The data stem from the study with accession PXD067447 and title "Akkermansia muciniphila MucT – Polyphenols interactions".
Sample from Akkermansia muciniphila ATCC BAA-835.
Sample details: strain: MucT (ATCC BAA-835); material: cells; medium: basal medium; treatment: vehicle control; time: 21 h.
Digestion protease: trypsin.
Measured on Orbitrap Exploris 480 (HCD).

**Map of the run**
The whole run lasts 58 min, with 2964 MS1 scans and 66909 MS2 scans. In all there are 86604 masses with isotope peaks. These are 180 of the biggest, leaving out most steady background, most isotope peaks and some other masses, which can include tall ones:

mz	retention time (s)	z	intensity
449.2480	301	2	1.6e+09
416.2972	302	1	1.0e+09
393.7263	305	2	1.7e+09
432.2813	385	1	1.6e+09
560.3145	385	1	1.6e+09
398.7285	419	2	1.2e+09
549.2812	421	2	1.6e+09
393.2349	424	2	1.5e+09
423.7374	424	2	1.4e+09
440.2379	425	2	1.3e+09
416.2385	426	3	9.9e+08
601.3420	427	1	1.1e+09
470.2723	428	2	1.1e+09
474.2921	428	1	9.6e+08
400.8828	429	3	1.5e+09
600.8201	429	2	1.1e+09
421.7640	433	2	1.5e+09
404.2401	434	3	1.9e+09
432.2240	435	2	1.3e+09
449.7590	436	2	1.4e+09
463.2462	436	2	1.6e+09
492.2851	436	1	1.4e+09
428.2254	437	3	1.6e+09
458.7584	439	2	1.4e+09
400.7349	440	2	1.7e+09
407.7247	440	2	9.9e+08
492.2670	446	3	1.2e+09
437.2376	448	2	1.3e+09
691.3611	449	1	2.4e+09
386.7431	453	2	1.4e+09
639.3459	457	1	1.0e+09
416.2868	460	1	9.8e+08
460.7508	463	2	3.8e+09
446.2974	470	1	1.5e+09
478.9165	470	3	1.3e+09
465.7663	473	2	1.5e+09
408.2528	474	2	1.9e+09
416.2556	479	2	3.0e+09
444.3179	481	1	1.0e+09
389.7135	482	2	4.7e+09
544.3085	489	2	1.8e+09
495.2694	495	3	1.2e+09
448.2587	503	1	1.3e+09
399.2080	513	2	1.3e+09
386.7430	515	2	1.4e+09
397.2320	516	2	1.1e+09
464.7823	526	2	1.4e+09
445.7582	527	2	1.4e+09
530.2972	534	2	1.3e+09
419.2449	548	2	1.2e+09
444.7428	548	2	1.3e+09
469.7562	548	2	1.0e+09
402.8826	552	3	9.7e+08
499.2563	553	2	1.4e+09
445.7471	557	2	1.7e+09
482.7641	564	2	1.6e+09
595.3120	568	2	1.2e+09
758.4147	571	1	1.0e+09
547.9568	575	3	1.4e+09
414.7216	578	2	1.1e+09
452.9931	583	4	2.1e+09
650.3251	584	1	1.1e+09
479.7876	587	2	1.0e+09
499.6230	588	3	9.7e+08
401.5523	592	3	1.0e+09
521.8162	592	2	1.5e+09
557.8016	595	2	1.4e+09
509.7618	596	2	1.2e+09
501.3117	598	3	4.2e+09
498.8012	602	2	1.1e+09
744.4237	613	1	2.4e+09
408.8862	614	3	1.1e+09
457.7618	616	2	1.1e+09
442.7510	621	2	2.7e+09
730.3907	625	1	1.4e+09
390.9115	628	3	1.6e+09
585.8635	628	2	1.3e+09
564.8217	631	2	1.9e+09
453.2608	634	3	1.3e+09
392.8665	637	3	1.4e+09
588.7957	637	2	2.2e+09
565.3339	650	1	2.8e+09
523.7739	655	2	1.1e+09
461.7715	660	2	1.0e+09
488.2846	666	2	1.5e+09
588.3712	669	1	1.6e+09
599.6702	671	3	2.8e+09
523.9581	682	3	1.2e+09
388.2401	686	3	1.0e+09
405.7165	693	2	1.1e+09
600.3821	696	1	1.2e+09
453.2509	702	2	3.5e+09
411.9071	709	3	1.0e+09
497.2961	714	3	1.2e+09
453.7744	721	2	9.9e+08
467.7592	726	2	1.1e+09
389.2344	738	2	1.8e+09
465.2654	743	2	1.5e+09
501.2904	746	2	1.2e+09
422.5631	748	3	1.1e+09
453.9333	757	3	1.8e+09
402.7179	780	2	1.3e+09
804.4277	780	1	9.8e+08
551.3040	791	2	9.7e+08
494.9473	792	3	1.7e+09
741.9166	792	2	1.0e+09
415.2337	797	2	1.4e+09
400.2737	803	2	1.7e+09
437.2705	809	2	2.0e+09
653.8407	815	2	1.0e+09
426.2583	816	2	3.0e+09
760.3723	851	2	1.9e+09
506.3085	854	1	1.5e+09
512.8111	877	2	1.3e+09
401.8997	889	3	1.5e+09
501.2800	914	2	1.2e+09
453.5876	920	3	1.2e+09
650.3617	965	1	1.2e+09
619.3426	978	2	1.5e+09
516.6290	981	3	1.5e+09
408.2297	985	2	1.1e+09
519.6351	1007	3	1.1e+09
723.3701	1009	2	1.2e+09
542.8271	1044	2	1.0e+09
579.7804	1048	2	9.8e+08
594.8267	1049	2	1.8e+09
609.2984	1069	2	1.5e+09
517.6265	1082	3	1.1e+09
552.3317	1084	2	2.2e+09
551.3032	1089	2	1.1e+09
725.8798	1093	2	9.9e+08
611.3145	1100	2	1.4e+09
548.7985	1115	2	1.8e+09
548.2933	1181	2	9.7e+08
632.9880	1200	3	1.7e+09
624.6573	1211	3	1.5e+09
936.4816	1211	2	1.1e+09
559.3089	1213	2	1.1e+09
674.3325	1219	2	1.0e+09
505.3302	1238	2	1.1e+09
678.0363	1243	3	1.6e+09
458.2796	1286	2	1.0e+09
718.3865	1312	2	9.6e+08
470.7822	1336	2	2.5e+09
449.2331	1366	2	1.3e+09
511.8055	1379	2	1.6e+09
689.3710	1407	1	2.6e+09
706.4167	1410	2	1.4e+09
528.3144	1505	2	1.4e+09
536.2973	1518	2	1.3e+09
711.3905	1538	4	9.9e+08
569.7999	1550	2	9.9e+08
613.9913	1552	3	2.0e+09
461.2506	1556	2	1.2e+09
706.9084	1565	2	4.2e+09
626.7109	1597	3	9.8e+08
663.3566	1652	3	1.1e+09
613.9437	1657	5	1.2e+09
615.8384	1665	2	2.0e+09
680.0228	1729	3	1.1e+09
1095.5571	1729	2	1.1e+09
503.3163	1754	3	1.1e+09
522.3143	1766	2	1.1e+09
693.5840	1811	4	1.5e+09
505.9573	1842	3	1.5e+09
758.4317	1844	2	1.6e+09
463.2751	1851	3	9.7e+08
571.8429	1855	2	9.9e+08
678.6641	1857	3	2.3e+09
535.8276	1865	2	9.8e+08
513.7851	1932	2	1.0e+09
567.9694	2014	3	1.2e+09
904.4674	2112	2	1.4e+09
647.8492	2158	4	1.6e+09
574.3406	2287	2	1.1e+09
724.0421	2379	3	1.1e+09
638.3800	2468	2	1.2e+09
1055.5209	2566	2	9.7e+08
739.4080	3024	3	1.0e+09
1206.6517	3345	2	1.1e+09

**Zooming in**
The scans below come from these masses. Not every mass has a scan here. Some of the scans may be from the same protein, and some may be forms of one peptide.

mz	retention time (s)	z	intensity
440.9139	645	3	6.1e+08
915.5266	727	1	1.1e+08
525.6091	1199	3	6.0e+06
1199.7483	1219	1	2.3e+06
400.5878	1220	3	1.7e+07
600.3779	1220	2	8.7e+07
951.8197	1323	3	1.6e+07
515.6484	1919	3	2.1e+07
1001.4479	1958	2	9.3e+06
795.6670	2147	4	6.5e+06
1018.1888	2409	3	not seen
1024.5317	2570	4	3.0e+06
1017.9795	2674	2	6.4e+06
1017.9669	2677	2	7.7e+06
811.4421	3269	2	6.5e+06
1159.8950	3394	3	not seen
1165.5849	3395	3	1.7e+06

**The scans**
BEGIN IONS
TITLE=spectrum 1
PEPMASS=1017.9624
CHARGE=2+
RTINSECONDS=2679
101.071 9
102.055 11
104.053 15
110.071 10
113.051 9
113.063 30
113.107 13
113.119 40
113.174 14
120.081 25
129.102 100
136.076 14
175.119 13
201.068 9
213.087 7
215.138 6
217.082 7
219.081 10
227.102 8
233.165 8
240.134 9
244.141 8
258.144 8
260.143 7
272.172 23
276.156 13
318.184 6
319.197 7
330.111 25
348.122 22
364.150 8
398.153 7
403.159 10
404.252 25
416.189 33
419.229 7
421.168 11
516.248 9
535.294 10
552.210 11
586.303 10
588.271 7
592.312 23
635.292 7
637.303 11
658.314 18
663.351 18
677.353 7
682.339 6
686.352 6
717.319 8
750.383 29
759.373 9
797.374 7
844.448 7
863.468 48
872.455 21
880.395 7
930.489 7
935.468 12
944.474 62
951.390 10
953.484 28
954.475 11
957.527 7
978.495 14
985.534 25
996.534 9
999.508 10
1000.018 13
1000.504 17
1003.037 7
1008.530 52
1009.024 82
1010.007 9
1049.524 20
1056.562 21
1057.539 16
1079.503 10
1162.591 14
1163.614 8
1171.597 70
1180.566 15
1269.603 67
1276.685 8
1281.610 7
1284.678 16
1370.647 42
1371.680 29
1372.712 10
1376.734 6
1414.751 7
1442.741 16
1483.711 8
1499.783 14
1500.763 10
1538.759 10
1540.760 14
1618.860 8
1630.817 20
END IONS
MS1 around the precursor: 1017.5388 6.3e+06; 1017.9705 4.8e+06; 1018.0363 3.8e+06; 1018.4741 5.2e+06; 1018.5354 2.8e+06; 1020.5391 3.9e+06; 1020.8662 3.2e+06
Best hit: MSEFGITPDLFDEYAKTA (very likely, 90%)
Peaks accounted for:
- E immonium, 102.06
- M immonium, 104.05
- F immonium, 120.08
- Y immonium, 136.08
- b2-H2O, 201.07
- b2, 219.08
- y3, 319.20
- b3-H2O, 330.11
- b3, 348.12
- y5-H2O, 535.29
- b5, 552.21
- y11++, 635.29
- y6, 682.34
- y7, 797.37
- y9, 1057.54
- y11, 1269.60
- y12, 1370.65
- y13, 1483.71
- y14, 1540.76

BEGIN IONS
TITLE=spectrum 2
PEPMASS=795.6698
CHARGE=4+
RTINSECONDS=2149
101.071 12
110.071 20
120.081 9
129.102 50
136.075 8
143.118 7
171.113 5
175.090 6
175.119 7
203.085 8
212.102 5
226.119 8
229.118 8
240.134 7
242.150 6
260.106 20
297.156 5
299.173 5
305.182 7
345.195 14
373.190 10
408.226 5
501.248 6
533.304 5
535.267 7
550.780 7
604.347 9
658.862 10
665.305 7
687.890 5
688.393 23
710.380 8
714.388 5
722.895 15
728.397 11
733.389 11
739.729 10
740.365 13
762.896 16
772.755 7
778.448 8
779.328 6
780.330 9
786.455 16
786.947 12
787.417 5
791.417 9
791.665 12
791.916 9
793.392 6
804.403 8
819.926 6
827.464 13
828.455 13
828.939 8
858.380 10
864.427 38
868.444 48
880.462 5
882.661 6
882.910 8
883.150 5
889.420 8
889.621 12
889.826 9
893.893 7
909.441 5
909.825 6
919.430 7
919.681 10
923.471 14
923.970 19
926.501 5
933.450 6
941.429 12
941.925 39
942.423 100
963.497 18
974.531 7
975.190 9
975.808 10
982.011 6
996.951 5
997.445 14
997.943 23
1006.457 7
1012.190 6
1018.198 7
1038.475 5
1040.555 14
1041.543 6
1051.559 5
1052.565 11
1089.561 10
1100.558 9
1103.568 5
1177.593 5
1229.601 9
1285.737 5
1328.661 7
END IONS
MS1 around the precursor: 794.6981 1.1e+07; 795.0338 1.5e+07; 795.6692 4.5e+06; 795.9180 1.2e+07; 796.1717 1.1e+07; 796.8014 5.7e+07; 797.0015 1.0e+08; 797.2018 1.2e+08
Best hit: KQGVESVVFDKVQPNPVVEHVMEASSLAR (near certain, 99%)
Peaks accounted for:
- Q immonium, 101.07
- H immonium, 110.07
- b2-H2O++, 120.08
- y1, 175.12
- b2-NH3, 240.13
- b3-NH3, 297.16
- internal PNPV, 408.23
- y5, 533.30
- y10++, 550.78
- y6, 604.35
- b12++, 658.86
- b7-H2O, 710.38
- b13-NH3++, 714.39
- b13++, 722.90
- b7, 728.40
- y7, 733.39
- b20+++, 739.73
- y14++, 762.90
- b21+++, 772.76
- precursor-NH3++++, 791.42
- precursor-NH3++++ isotope, 791.67
- precursor-NH3++++ 2nd isotope, 791.92
- y15++, 819.93
- b8, 827.46
- b15++, 828.46
- y8, 864.43
- y16++, 868.44
- y17-H2O++, 923.47
- y17-NH3++, 923.97
- b17++, 926.50
- y9, 963.50
- b9, 974.53
- y27+++, 975.19
- y18++, 982.01
- b19++, 1040.56
- b10, 1089.56
- y10, 1100.56
- y20++, 1103.57
- y11, 1229.60
- y12, 1328.66

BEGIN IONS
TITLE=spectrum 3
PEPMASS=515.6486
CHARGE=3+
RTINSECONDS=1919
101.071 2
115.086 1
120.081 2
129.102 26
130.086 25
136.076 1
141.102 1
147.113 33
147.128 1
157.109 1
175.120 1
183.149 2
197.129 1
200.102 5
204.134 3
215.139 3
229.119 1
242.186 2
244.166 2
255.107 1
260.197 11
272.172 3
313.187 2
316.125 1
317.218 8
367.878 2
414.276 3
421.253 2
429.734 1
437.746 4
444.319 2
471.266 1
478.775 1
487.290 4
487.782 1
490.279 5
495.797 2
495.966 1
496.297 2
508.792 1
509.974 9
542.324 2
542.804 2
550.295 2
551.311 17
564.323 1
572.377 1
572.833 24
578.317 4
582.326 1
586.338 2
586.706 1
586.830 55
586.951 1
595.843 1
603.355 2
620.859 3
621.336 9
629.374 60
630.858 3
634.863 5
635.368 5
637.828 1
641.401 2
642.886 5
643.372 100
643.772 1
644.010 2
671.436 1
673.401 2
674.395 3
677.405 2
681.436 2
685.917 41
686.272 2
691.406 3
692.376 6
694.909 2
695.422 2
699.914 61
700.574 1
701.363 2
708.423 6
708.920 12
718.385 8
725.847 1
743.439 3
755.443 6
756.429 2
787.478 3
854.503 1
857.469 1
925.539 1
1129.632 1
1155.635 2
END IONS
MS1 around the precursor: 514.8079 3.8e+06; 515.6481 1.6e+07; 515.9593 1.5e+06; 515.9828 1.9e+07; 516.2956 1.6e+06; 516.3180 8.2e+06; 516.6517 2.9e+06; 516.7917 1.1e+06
Best hit: RLGYLDRVQALLK (near certain, 99%)
Peaks accounted for:
- Q immonium, 101.07
- y1-H2O, 129.10
- y1-NH3, 130.09
- Y immonium, 136.08
- y1, 147.11
- internal QA, 200.10
- internal LD, 229.12
- y2-H2O, 242.19
- y2, 260.20
- internal QAL, 313.19
- y7++, 414.28
- b7++, 437.75
- y4, 444.32
- b8-NH3++, 478.78
- b8++, 487.29
- b4, 490.28
- precursor-NH3+++, 509.97
- b9-NH3++, 542.80
- b9++, 551.31
- y5, 572.38
- b10-NH3++, 578.32
- b5-NH3, 586.34
- b10++, 586.83
- b5, 603.36
- y11-H2O++, 629.37
- b11-NH3++, 634.86
- b11-NH3++ isotope, 635.37
- b11++, 643.37
- y6, 671.44
- y12-H2O++, 685.92
- b12-NH3++, 691.41
- y12++, 694.91
- b12++, 699.91
- b6-NH3, 701.36
- b6, 718.39
- b7-NH3, 857.47
- y8-NH3, 925.54
- b10-NH3, 1155.64

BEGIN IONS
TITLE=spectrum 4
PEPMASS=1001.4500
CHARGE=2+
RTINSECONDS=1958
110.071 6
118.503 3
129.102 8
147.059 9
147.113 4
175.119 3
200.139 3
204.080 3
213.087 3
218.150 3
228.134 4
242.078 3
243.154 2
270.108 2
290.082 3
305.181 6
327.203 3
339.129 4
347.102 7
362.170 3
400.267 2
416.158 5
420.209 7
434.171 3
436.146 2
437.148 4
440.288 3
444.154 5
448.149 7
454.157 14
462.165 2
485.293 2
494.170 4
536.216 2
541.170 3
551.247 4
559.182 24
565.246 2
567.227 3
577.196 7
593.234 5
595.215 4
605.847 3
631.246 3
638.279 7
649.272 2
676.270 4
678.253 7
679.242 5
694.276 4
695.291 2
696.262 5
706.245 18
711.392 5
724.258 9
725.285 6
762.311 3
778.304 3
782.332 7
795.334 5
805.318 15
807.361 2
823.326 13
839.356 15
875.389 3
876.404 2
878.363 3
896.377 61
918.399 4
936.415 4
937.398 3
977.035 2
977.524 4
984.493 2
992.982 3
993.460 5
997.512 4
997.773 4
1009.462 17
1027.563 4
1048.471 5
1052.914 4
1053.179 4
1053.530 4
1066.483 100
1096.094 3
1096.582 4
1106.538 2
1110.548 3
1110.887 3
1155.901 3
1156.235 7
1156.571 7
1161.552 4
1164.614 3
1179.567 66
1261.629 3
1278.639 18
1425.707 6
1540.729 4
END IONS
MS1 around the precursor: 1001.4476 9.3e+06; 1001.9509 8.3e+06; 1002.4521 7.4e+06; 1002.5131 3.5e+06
Best hit: ETGC[+71.0371]DFVIGLGGGSSMDSAK (likely, 75%)
Peaks accounted for:
- y1-H2O, 129.10
- y1, 147.11
- y2-H2O, 200.14
- b2-H2O, 213.09
- y2, 218.15
- internal GLG, 228.13
- b3-H2O, 270.11
- internal C[+71.0371]D, 290.08
- y3, 305.18
- internal GC[+71.0371]D, 347.10
- internal DFV, 362.17
- y4, 420.21
- a4, 434.17
- internal C[+71.0371]DF, 437.15
- b4-H2O, 444.15
- internal TGC[+71.0371]D, 448.15
- b4, 462.17
- internal GC[+71.0371]DF, 494.17
- internal C[+71.0371]DFV, 536.22
- y5, 551.25
- b5-H2O, 559.18
- b5, 577.20
- y6, 638.28
- a6, 696.26
- b6-H2O, 706.25
- b6, 724.26
- y8, 782.33
- a7, 795.33
- b7-H2O, 805.32
- b7, 823.33
- y9, 839.36
- y10-H2O, 878.36
- y10, 896.38
- b8-H2O, 918.40
- b8, 936.42
- y11, 1009.46
- y12-H2O, 1048.47
- y12, 1066.48
- y13-H2O, 1161.55
- y13, 1179.57
- y14, 1278.64
- y15, 1425.71
- y16, 1540.73

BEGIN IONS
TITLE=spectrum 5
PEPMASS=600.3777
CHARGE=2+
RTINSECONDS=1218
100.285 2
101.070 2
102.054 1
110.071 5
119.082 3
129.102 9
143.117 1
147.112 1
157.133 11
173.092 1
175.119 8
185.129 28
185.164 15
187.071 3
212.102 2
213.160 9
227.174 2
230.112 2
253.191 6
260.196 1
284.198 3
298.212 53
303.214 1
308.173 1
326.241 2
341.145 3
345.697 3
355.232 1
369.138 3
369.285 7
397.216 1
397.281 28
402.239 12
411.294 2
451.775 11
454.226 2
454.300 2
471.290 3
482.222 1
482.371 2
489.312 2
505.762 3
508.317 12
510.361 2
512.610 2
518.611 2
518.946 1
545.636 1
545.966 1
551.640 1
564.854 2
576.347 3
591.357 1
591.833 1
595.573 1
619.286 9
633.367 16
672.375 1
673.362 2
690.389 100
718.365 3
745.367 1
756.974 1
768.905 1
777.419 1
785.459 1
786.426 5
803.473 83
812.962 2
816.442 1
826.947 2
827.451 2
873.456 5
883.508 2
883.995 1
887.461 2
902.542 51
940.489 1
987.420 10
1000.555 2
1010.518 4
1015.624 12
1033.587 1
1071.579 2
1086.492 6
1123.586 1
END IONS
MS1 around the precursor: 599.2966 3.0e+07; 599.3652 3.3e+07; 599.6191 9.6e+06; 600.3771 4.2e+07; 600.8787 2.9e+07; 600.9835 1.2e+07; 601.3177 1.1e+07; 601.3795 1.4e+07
Best hit: ALIVIGGSSVKR (near certain, 99%)
Peaks accounted for:
- a2, 157.13
- y1, 175.12
- b2, 185.13
- internal IV-CO, 185.16
- internal IV, 213.16
- internal LI, 227.17
- b3, 298.21
- y2, 303.21
- internal LIV, 326.24
- y7++, 345.70
- a4, 369.29
- b4, 397.28
- y8++, 402.24
- y9++, 451.78
- a5, 482.37
- y4, 489.31
- y10++, 508.32
- b5, 510.36
- y11++, 564.85
- y5, 576.35
- y6, 633.37
- y7-H2O, 672.38
- y7-NH3, 673.36
- y7, 690.39
- y8-H2O, 785.46
- y8, 803.47
- y9, 902.54
- y10, 1015.62

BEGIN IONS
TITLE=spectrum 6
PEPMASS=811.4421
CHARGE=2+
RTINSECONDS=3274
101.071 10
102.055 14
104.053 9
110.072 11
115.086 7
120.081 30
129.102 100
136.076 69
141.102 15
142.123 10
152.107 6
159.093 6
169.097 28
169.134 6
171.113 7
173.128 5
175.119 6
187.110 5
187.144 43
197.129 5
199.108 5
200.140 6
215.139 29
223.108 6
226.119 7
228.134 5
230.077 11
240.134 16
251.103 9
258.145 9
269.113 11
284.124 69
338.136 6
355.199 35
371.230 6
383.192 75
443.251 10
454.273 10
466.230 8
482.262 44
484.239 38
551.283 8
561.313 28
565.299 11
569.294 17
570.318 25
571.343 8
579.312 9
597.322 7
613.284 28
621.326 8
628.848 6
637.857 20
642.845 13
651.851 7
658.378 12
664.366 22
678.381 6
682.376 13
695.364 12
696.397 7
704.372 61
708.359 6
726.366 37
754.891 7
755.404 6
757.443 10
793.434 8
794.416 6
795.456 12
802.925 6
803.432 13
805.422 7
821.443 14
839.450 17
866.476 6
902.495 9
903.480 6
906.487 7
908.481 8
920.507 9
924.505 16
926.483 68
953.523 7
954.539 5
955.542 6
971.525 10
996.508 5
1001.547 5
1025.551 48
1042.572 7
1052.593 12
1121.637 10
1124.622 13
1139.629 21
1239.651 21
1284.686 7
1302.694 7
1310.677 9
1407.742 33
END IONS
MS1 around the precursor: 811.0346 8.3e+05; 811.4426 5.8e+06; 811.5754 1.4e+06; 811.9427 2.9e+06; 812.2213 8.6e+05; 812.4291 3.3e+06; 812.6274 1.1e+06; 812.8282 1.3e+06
Best hit: LTPADVVSILEKSYS (near certain, 99%)
Peaks accounted for:
- E immonium, 102.06
- Y immonium, 136.08
- a2, 187.14
- b2-H2O, 197.13
- b2, 215.14
- y2-H2O, 251.10
- y2, 269.11
- internal PAD, 284.12
- y3-H2O, 338.14
- internal LEK, 371.23
- internal PADV, 383.19
- internal SILE, 443.25
- y4-H2O, 466.23
- internal PADVV, 482.26
- y4, 484.24
- internal PADVVS, 569.29
- b6-H2O, 579.31
- b6, 597.32
- y5, 613.28
- b7-H2O, 678.38
- y13-H2O++, 695.36
- b7, 696.40
- y13++, 704.37
- y6-H2O, 708.36
- y6, 726.37
- y14++, 754.89
- precursor-NH3++, 802.93
- y7-H2O, 821.44
- y7, 839.45
- y8-H2O, 908.48
- y8, 926.48
- y9, 1025.55
- y10, 1124.62
- y11, 1239.65
- y12, 1310.68
- y13, 1407.74

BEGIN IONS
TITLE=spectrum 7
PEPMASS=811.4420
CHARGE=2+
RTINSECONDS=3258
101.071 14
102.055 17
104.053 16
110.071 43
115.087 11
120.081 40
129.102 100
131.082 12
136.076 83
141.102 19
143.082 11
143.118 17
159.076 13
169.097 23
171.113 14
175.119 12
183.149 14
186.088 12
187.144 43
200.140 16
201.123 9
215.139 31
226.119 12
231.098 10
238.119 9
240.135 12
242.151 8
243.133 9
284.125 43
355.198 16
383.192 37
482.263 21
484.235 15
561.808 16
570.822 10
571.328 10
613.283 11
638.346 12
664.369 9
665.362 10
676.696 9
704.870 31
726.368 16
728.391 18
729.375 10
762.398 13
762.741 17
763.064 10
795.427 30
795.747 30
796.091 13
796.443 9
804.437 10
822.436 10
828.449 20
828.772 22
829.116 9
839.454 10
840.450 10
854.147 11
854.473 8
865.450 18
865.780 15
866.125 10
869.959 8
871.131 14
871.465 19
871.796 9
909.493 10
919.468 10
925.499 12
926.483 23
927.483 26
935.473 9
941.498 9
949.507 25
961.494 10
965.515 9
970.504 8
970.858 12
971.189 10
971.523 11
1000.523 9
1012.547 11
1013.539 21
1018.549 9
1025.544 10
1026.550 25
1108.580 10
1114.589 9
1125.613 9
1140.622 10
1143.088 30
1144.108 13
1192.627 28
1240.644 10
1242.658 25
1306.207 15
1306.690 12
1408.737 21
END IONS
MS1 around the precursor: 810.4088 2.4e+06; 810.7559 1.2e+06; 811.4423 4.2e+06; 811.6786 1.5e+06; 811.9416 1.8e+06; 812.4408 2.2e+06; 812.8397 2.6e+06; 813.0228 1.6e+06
The same precursor as scan 6 and at about the same time. Shared peaks include that scan's b2, y4, y5, y6, y7, y8 and y9.
Best hit: LTPADVVSILEKSYS (very likely, 90%)
Peaks accounted for:
- E immonium, 102.06
- Y immonium, 136.08
- a2, 187.14
- b2, 215.14
- y4, 484.24
- y5, 613.28
- y6, 726.37
- y7, 839.45
- y7 isotope, 840.45
- y8, 926.48
- y8 isotope, 927.48
- y9, 1025.54

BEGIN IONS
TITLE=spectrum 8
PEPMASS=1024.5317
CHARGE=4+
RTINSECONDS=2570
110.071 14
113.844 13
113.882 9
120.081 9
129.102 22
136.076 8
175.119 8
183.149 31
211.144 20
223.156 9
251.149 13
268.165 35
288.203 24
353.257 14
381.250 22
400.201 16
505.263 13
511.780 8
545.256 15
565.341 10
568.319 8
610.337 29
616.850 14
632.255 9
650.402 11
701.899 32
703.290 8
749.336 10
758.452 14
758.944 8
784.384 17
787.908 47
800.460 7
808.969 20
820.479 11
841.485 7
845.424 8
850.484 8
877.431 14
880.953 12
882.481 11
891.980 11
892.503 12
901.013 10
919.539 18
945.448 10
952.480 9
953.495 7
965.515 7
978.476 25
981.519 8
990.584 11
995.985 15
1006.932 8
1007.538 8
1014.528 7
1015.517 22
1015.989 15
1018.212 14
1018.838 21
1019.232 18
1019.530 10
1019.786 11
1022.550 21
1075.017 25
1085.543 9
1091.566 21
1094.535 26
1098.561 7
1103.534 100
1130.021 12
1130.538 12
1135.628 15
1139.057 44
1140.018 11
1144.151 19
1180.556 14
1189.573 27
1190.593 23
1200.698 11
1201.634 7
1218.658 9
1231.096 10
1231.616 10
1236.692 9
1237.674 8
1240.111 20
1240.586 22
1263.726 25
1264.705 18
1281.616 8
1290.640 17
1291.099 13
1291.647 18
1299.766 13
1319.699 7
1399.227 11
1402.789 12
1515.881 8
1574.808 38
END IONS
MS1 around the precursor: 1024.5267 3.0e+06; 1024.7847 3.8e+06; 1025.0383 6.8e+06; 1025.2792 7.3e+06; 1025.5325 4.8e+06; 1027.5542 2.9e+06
Best hit: GLPIPC[+71.0371]KPLPIVCITTTAGTGTEADPWTVITKEDTQEK (likely, 65%)
Peaks accounted for:
- y1-H2O, 129.10
- internal LP-CO, 183.15
- internal LP, 211.14
- b3, 268.17
- a4, 353.26
- b4, 381.25
- internal PC[+71.0371]K, 400.20
- y4, 505.26
- internal PIPC[+71.0371]K, 610.34
- b12++, 650.40
- b13++, 701.90
- y6, 749.34
- b14++, 758.45
- y13++, 787.91
- b15-NH3++, 800.46
- b15++, 808.97
- y14++, 845.42
- b16-H2O++, 850.48
- y7, 877.43
- y15++, 880.95
- b17-H2O++, 901.01
- y16++, 945.45
- b19-NH3++, 965.52
- y8, 978.48
- b9, 990.58
- y17++, 995.99
- y18-NH3++, 1015.99
- y19++, 1075.02
- y9, 1091.57
- y20-H2O++, 1094.54
- y20++, 1103.53
- y21-H2O++, 1130.02
- y21-NH3++, 1130.54
- y21++, 1139.06
- y22-H2O++, 1180.56
- y22++, 1189.57
- b11, 1200.70
- y23-H2O++, 1231.10
- y23++, 1240.11
- y24-H2O++, 1281.62
- y24++, 1290.64
- b12, 1299.77
- b13, 1402.79
- b14, 1515.88
- y13, 1574.81

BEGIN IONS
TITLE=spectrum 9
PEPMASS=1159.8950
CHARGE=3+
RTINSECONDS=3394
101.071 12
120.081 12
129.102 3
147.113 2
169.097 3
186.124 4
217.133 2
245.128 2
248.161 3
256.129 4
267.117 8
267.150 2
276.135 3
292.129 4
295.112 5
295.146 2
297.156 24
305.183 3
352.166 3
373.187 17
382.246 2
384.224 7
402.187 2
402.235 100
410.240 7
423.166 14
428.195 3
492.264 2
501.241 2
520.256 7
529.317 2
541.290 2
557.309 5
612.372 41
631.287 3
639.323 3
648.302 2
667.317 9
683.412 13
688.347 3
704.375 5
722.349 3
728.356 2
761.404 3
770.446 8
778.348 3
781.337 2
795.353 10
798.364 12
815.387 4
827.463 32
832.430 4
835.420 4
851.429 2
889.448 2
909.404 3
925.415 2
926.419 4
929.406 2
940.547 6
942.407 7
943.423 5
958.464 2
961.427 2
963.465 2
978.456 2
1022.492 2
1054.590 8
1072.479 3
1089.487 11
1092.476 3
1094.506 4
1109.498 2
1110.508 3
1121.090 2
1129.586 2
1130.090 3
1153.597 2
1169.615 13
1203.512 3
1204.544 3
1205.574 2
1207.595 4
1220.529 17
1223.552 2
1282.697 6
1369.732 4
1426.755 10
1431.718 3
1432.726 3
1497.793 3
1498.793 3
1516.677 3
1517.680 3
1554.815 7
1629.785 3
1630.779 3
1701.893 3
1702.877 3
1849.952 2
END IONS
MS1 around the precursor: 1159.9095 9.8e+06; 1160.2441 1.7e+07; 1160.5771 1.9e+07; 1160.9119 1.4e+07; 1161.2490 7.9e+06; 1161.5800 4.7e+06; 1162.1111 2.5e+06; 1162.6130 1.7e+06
Best hit: MYQPFQFFMPAQIFFGAGSLDNLGSAPLPGTK (very likely, 90%)
Peaks accounted for:
- Q immonium, 101.07
- F immonium, 120.08
- y1-H2O, 129.10
- y1, 147.11
- internal PA, 169.10
- internal PF-CO, 217.13
- internal PF, 245.13
- y2, 248.16
- internal SAP, 256.13
- a2, 267.12
- internal FF-CO, 267.15
- internal FQ, 276.14
- internal YQ, 292.13
- b2, 295.11
- internal FF, 295.15
- internal PAQ, 297.16
- y3, 305.18
- internal FFG, 352.17
- internal QPF, 373.19
- y4-H2O, 384.22
- y4, 402.24
- internal PAQI, 410.24
- b3, 423.17
- internal MPAQ, 428.20
- internal PFQF, 520.26
- internal PAQIF, 557.31
- y6, 612.37
- y7, 683.41
- internal PAQIFF, 704.38
- y8, 770.45
- b6, 795.35
- internal PFQFFM, 798.36
- y9, 827.46
- y10, 940.55
- y11, 1054.59
- b8, 1089.49
- y23-NH3++, 1121.09
- y23++, 1129.59
- y23++ isotope, 1130.09
- y12, 1169.62
- b9-NH3, 1203.51
- b9, 1220.53
- y13, 1282.70
- y14, 1369.73
- y15, 1426.76
- y16, 1497.79
- y16 isotope, 1498.79
- b12, 1516.68
- b12 isotope, 1517.68
- y17, 1554.82
- y18, 1701.89

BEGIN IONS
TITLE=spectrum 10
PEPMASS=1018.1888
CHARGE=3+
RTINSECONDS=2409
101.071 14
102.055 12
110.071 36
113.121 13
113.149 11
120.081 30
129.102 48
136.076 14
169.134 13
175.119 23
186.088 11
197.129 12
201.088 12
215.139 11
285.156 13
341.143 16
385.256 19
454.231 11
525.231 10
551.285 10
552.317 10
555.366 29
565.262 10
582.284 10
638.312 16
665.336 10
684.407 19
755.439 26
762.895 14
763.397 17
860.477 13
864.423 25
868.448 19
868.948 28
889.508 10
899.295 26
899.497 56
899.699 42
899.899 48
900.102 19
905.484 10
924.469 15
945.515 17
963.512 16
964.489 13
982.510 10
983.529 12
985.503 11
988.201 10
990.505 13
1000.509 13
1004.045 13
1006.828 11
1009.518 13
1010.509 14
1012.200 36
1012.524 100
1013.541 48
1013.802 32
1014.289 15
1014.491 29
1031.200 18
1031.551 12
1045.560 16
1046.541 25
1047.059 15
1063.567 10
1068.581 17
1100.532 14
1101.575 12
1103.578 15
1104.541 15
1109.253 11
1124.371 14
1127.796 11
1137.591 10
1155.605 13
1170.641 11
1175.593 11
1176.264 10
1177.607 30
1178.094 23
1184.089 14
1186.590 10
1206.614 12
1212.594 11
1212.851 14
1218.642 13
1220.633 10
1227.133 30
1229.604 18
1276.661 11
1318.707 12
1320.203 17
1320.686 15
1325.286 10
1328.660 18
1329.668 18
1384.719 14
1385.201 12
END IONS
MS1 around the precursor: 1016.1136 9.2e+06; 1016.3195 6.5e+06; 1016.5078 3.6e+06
Relative to scan 2, the neutral mass is about 127.11 Da lighter. The peaks in common include scan 2's y1, y8, y11, y12, y14++ and y16++.
Best hit: QGVESVVFDKVQ[+0.9840]PNPVVEHVMEASSLAR (toss-up, 55%); QGVESVVFDKVQPN[+0.9840]PVVEHVMEASSLAR (long shot, 35%)
The fragments leave the site open.
Peaks accounted for under the best match:
- a1, 101.07
- E immonium, 102.06
- H immonium, 110.07
- F immonium, 120.08
- y1, 175.12
- b2, 186.09
- b3, 285.16
- b6-H2O, 582.28
- y14++, 762.90
- y14++ isotope, 763.40
- y8, 864.42
- y16++, 868.45
- y16++ isotope, 868.95
- y17-NH3++, 924.47
- y18++, 982.51
- precursor-H2O+++, 1012.20
- precursor-NH3+++, 1012.52
- y19++, 1046.54
- y10, 1100.53
- y21++, 1177.61
- y22++, 1227.13
- y11, 1229.60
- y23++, 1276.66
- y24++, 1320.20
- y12, 1328.66
- y12 isotope, 1329.67
- y25++, 1384.72

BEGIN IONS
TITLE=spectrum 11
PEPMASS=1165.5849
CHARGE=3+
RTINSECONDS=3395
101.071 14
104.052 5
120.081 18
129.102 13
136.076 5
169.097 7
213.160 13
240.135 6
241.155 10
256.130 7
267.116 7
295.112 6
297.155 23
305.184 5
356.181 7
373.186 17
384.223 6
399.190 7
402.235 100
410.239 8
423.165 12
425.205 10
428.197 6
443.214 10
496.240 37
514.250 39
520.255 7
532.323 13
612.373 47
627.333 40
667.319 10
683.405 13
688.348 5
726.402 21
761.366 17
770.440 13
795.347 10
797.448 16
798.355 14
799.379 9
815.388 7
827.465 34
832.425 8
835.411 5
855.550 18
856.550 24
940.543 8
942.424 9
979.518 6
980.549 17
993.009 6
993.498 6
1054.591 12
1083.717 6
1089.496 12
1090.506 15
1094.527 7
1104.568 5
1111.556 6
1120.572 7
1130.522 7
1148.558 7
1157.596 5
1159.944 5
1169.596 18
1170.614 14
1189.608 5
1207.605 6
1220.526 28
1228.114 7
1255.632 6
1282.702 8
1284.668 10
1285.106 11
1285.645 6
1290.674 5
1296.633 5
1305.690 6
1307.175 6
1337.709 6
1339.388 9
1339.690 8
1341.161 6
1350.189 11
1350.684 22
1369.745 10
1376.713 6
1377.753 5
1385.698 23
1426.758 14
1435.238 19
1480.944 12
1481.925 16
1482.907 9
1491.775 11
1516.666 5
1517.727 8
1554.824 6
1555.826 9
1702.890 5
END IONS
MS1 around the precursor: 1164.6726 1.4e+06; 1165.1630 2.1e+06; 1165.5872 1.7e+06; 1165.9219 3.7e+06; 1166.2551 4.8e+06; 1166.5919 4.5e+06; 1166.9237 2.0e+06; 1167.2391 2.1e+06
Best hit: MYQPFQFFM[+15.9949]PAQIFFGAGSLDNLGSAPLPGTK selected as M+1 (likely, 80%); MYQPFQFFMP[+15.9949]AQIFFGAGSLDNLGSAPLPGTK selected as M+1 (long shot, 5%)
The fragments leave the site open.
Peaks accounted for under the best match:
- Q immonium, 101.07
- M immonium, 104.05
- F immonium, 120.08
- y1-H2O, 129.10
- Y immonium, 136.08
- internal SAP, 256.13
- a2, 267.12
- b2, 295.11
- internal PAQ, 297.16
- y3, 305.18
- internal QPF, 373.19
- y4-H2O, 384.22
- y4, 402.24
- internal PAQI, 410.24
- b3, 423.17
- internal PFQF, 520.26
- y6, 612.37
- y7, 683.41
- y8, 770.44
- b6, 795.35
- y9, 827.47
- y10, 940.54
- b7, 942.42
- y11, 1054.59
- b8, 1089.50
- b8 isotope, 1090.51
- y23-H2O++, 1120.57
- y12, 1169.60
- y13, 1282.70
- y26-H2O++, 1341.16
- y26++, 1350.19
- y26++ isotope, 1350.68
- y14, 1369.75
- y15, 1426.76
- y17, 1554.82
- y17 isotope, 1555.83

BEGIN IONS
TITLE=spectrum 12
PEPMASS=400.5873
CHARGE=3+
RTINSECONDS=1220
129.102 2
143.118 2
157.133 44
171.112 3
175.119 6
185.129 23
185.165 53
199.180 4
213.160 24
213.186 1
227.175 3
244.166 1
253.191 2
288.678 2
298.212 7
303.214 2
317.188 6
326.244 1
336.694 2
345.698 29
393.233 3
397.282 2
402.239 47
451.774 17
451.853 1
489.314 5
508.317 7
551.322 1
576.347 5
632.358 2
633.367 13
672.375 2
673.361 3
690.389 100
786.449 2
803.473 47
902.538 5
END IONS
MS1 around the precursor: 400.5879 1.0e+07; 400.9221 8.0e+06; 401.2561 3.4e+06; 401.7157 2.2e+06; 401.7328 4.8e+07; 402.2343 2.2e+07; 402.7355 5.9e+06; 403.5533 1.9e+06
Same neutral mass as scan 5, in a different charge state and at about the same time. Recurring here: that scan's y6, y7, y7++, y8, y8++, y9, y9++ and y10++.
Best hit: ALIVIGGSSVKR (near certain, 99%)
Peaks accounted for:
- internal IG-CO, 143.12
- a2, 157.13
- internal IG, 171.11
- y1, 175.12
- b2, 185.13
- internal IV-CO, 185.17
- internal LI-CO, 199.18
- internal IV, 213.16
- internal LI, 227.18
- y5++, 288.68
- b3, 298.21
- y2, 303.21
- y6++, 317.19
- internal LIV, 326.24
- y7-H2O++, 336.69
- y7++, 345.70
- y8-H2O++, 393.23
- b4, 397.28
- y8++, 402.24
- y9++, 451.77
- y4, 489.31
- y10++, 508.32
- y5, 576.35
- y6, 633.37
- y7-H2O, 672.38
- y7-NH3, 673.36
- y7, 690.39
- y8-NH3, 786.45
- y8, 803.47
- y9, 902.54

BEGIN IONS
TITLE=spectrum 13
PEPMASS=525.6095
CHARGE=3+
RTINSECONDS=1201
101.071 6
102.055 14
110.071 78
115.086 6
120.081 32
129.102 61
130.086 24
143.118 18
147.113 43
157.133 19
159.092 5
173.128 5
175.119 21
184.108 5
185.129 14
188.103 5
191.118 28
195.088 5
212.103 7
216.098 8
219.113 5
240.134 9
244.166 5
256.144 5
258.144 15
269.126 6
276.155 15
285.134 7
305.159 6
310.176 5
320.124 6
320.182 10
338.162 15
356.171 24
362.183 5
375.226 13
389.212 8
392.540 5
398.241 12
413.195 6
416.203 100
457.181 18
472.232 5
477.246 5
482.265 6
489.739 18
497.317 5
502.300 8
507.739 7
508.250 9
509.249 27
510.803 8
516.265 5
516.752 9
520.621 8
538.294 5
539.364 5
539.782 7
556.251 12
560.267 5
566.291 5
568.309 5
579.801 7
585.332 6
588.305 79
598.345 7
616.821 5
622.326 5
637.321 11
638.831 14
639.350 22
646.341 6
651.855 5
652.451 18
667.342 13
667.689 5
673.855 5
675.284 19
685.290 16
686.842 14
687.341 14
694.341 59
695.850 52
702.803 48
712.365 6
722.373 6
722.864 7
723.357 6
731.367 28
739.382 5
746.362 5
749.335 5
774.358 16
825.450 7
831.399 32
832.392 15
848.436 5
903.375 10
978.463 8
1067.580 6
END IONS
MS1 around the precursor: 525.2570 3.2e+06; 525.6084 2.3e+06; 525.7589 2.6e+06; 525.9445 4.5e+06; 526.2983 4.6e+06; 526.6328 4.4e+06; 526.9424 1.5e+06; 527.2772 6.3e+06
Best hit: PWTVITKEDTQEK (likely, 65%)
Peaks accounted for:
- Q immonium, 101.07
- E immonium, 102.06
- y1-H2O, 129.10
- y1-NH3, 130.09
- y1, 147.11
- W immonium, 159.09
- a2, 256.14
- y2-H2O, 258.14
- y2, 276.16
- y8++, 489.74
- y11++, 646.34
- y12++, 739.38
- y6, 749.34
- y8, 978.46

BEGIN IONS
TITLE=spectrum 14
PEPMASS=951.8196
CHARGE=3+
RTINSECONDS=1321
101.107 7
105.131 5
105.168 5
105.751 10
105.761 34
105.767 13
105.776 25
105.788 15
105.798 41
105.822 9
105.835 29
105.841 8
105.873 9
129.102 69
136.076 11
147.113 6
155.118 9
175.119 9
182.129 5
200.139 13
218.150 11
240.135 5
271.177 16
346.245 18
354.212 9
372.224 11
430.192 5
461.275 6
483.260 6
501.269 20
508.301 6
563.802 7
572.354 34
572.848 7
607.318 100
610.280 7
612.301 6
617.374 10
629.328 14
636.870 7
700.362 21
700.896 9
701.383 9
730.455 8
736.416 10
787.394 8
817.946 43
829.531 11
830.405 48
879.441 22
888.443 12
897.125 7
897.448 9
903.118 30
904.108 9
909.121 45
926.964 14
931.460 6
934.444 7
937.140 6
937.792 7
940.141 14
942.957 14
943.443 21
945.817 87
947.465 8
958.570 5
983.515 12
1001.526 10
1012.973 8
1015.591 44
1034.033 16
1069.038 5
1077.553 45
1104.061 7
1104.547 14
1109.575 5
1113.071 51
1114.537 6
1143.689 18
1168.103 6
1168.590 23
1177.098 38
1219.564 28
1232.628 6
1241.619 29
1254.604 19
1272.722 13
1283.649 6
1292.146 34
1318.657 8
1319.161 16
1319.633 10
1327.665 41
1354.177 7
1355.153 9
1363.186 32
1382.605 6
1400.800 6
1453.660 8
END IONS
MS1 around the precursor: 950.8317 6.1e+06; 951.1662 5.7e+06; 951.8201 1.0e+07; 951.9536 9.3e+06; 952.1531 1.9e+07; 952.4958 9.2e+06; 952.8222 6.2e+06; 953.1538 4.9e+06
Best hit: no reliable match

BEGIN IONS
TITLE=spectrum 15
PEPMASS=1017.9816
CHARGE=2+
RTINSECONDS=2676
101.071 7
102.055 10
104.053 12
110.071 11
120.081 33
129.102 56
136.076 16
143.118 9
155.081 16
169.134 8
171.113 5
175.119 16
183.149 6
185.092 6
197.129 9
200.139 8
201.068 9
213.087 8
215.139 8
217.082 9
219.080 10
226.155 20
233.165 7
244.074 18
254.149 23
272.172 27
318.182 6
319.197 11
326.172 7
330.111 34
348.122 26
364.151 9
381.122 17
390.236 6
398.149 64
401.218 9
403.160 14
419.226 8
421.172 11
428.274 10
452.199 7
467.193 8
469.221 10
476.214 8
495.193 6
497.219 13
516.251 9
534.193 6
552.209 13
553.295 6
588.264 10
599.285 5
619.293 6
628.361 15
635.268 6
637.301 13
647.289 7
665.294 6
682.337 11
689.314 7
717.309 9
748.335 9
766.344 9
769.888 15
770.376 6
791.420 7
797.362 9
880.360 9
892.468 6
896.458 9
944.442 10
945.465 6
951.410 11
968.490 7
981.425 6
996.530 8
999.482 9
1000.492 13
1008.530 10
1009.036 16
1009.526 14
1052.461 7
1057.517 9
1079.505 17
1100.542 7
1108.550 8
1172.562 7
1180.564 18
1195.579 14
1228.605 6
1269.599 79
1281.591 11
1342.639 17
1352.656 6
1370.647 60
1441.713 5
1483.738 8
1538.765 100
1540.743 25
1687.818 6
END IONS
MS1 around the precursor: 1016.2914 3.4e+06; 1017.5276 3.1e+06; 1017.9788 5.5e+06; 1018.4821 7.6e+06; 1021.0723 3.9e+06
Same precursor as scan 1 and at about the same time. The peaks in common include that scan's y3, y6, y7, y9, y11, y12, y13 and y14.
Best hit: MSEFGITPDLFDEYAKTA (very likely, 90%)
Peaks accounted for:
- E immonium, 102.06
- M immonium, 104.05
- F immonium, 120.08
- Y immonium, 136.08
- b2-H2O, 201.07
- b2, 219.08
- internal FGI, 318.18
- y3, 319.20
- internal PDL, 326.17
- b3-H2O, 330.11
- b3, 348.12
- internal SEF, 364.15
- y4, 390.24
- internal FGIT, 419.23
- internal SEFG, 421.17
- a4, 467.19
- b4, 495.19
- b5-H2O, 534.19
- b5, 552.21
- y5, 553.30
- internal PDLFD, 588.26
- a6, 637.30
- b6-H2O, 647.29
- b6, 665.29
- y6, 682.34
- internal PDLFDE, 717.31
- b7-H2O, 748.34
- b7, 766.34
- y7, 797.36
- y8, 944.44
- y9, 1057.52
- y10, 1172.56
- y11, 1269.60
- y12-H2O, 1352.66
- y12, 1370.65
- y13, 1483.74
- y14, 1540.74
- y15, 1687.82

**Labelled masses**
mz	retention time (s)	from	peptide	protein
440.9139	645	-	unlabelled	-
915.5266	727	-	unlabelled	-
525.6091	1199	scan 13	PWTVITKEDTQEK (uncertain)	Iron-containing alcohol dehydrogenase (B2UNK9), if the peptide is right
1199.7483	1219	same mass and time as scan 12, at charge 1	ALIVIGGSSVKR	Iron-containing alcohol dehydrogenase (B2UNK9)
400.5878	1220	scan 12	ALIVIGGSSVKR	Iron-containing alcohol dehydrogenase (B2UNK9)
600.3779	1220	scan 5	ALIVIGGSSVKR	Iron-containing alcohol dehydrogenase (B2UNK9)
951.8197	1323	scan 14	unlabelled	-
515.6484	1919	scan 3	RLGYLDRVQALLK	Iron-containing alcohol dehydrogenase (B2UNK9)
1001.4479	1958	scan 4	ETGC[+71.0371]DFVIGLGGGSSMDSAK (uncertain)	Iron-containing alcohol dehydrogenase (B2UNK9), if the peptide is right
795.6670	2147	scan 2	KQGVESVVFDKVQPNPVVEHVMEASSLAR	Iron-containing alcohol dehydrogenase (B2UNK9)
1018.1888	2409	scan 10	QGVESVVFDKVQ[+0.9840]PNPVVEHVMEASSLAR (site uncertain)	Iron-containing alcohol dehydrogenase (B2UNK9)
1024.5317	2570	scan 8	GLPIPC[+71.0371]KPLPIVCITTTAGTGTEADPWTVITKEDTQEK (uncertain)	Iron-containing alcohol dehydrogenase (B2UNK9), if the peptide is right
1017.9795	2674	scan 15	MSEFGITPDLFDEYAKTA	Iron-containing alcohol dehydrogenase (B2UNK9)
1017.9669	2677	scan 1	MSEFGITPDLFDEYAKTA	Iron-containing alcohol dehydrogenase (B2UNK9)
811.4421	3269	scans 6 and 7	LTPADVVSILEKSYS	Iron-containing alcohol dehydrogenase (B2UNK9)
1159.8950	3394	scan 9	MYQPFQFFMPAQIFFGAGSLDNLGSAPLPGTK	Iron-containing alcohol dehydrogenase (B2UNK9)
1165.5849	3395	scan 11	MYQPFQFFM[+15.9949]PAQIFFGAGSLDNLGSAPLPGTK selected as M+1 (site uncertain)	Iron-containing alcohol dehydrogenase (B2UNK9)

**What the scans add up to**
- Scans 1, 2, 3, 5, 6, 7, 9, 10, 11, 12 and 15: 7 peptides of Iron-containing alcohol dehydrogenase (Amuc_1911, B2UNK9). These scans cover residues 1-85, 340-357 and 372-386 of its 386 residues. Scans 4, 8 and 13 may belong here too.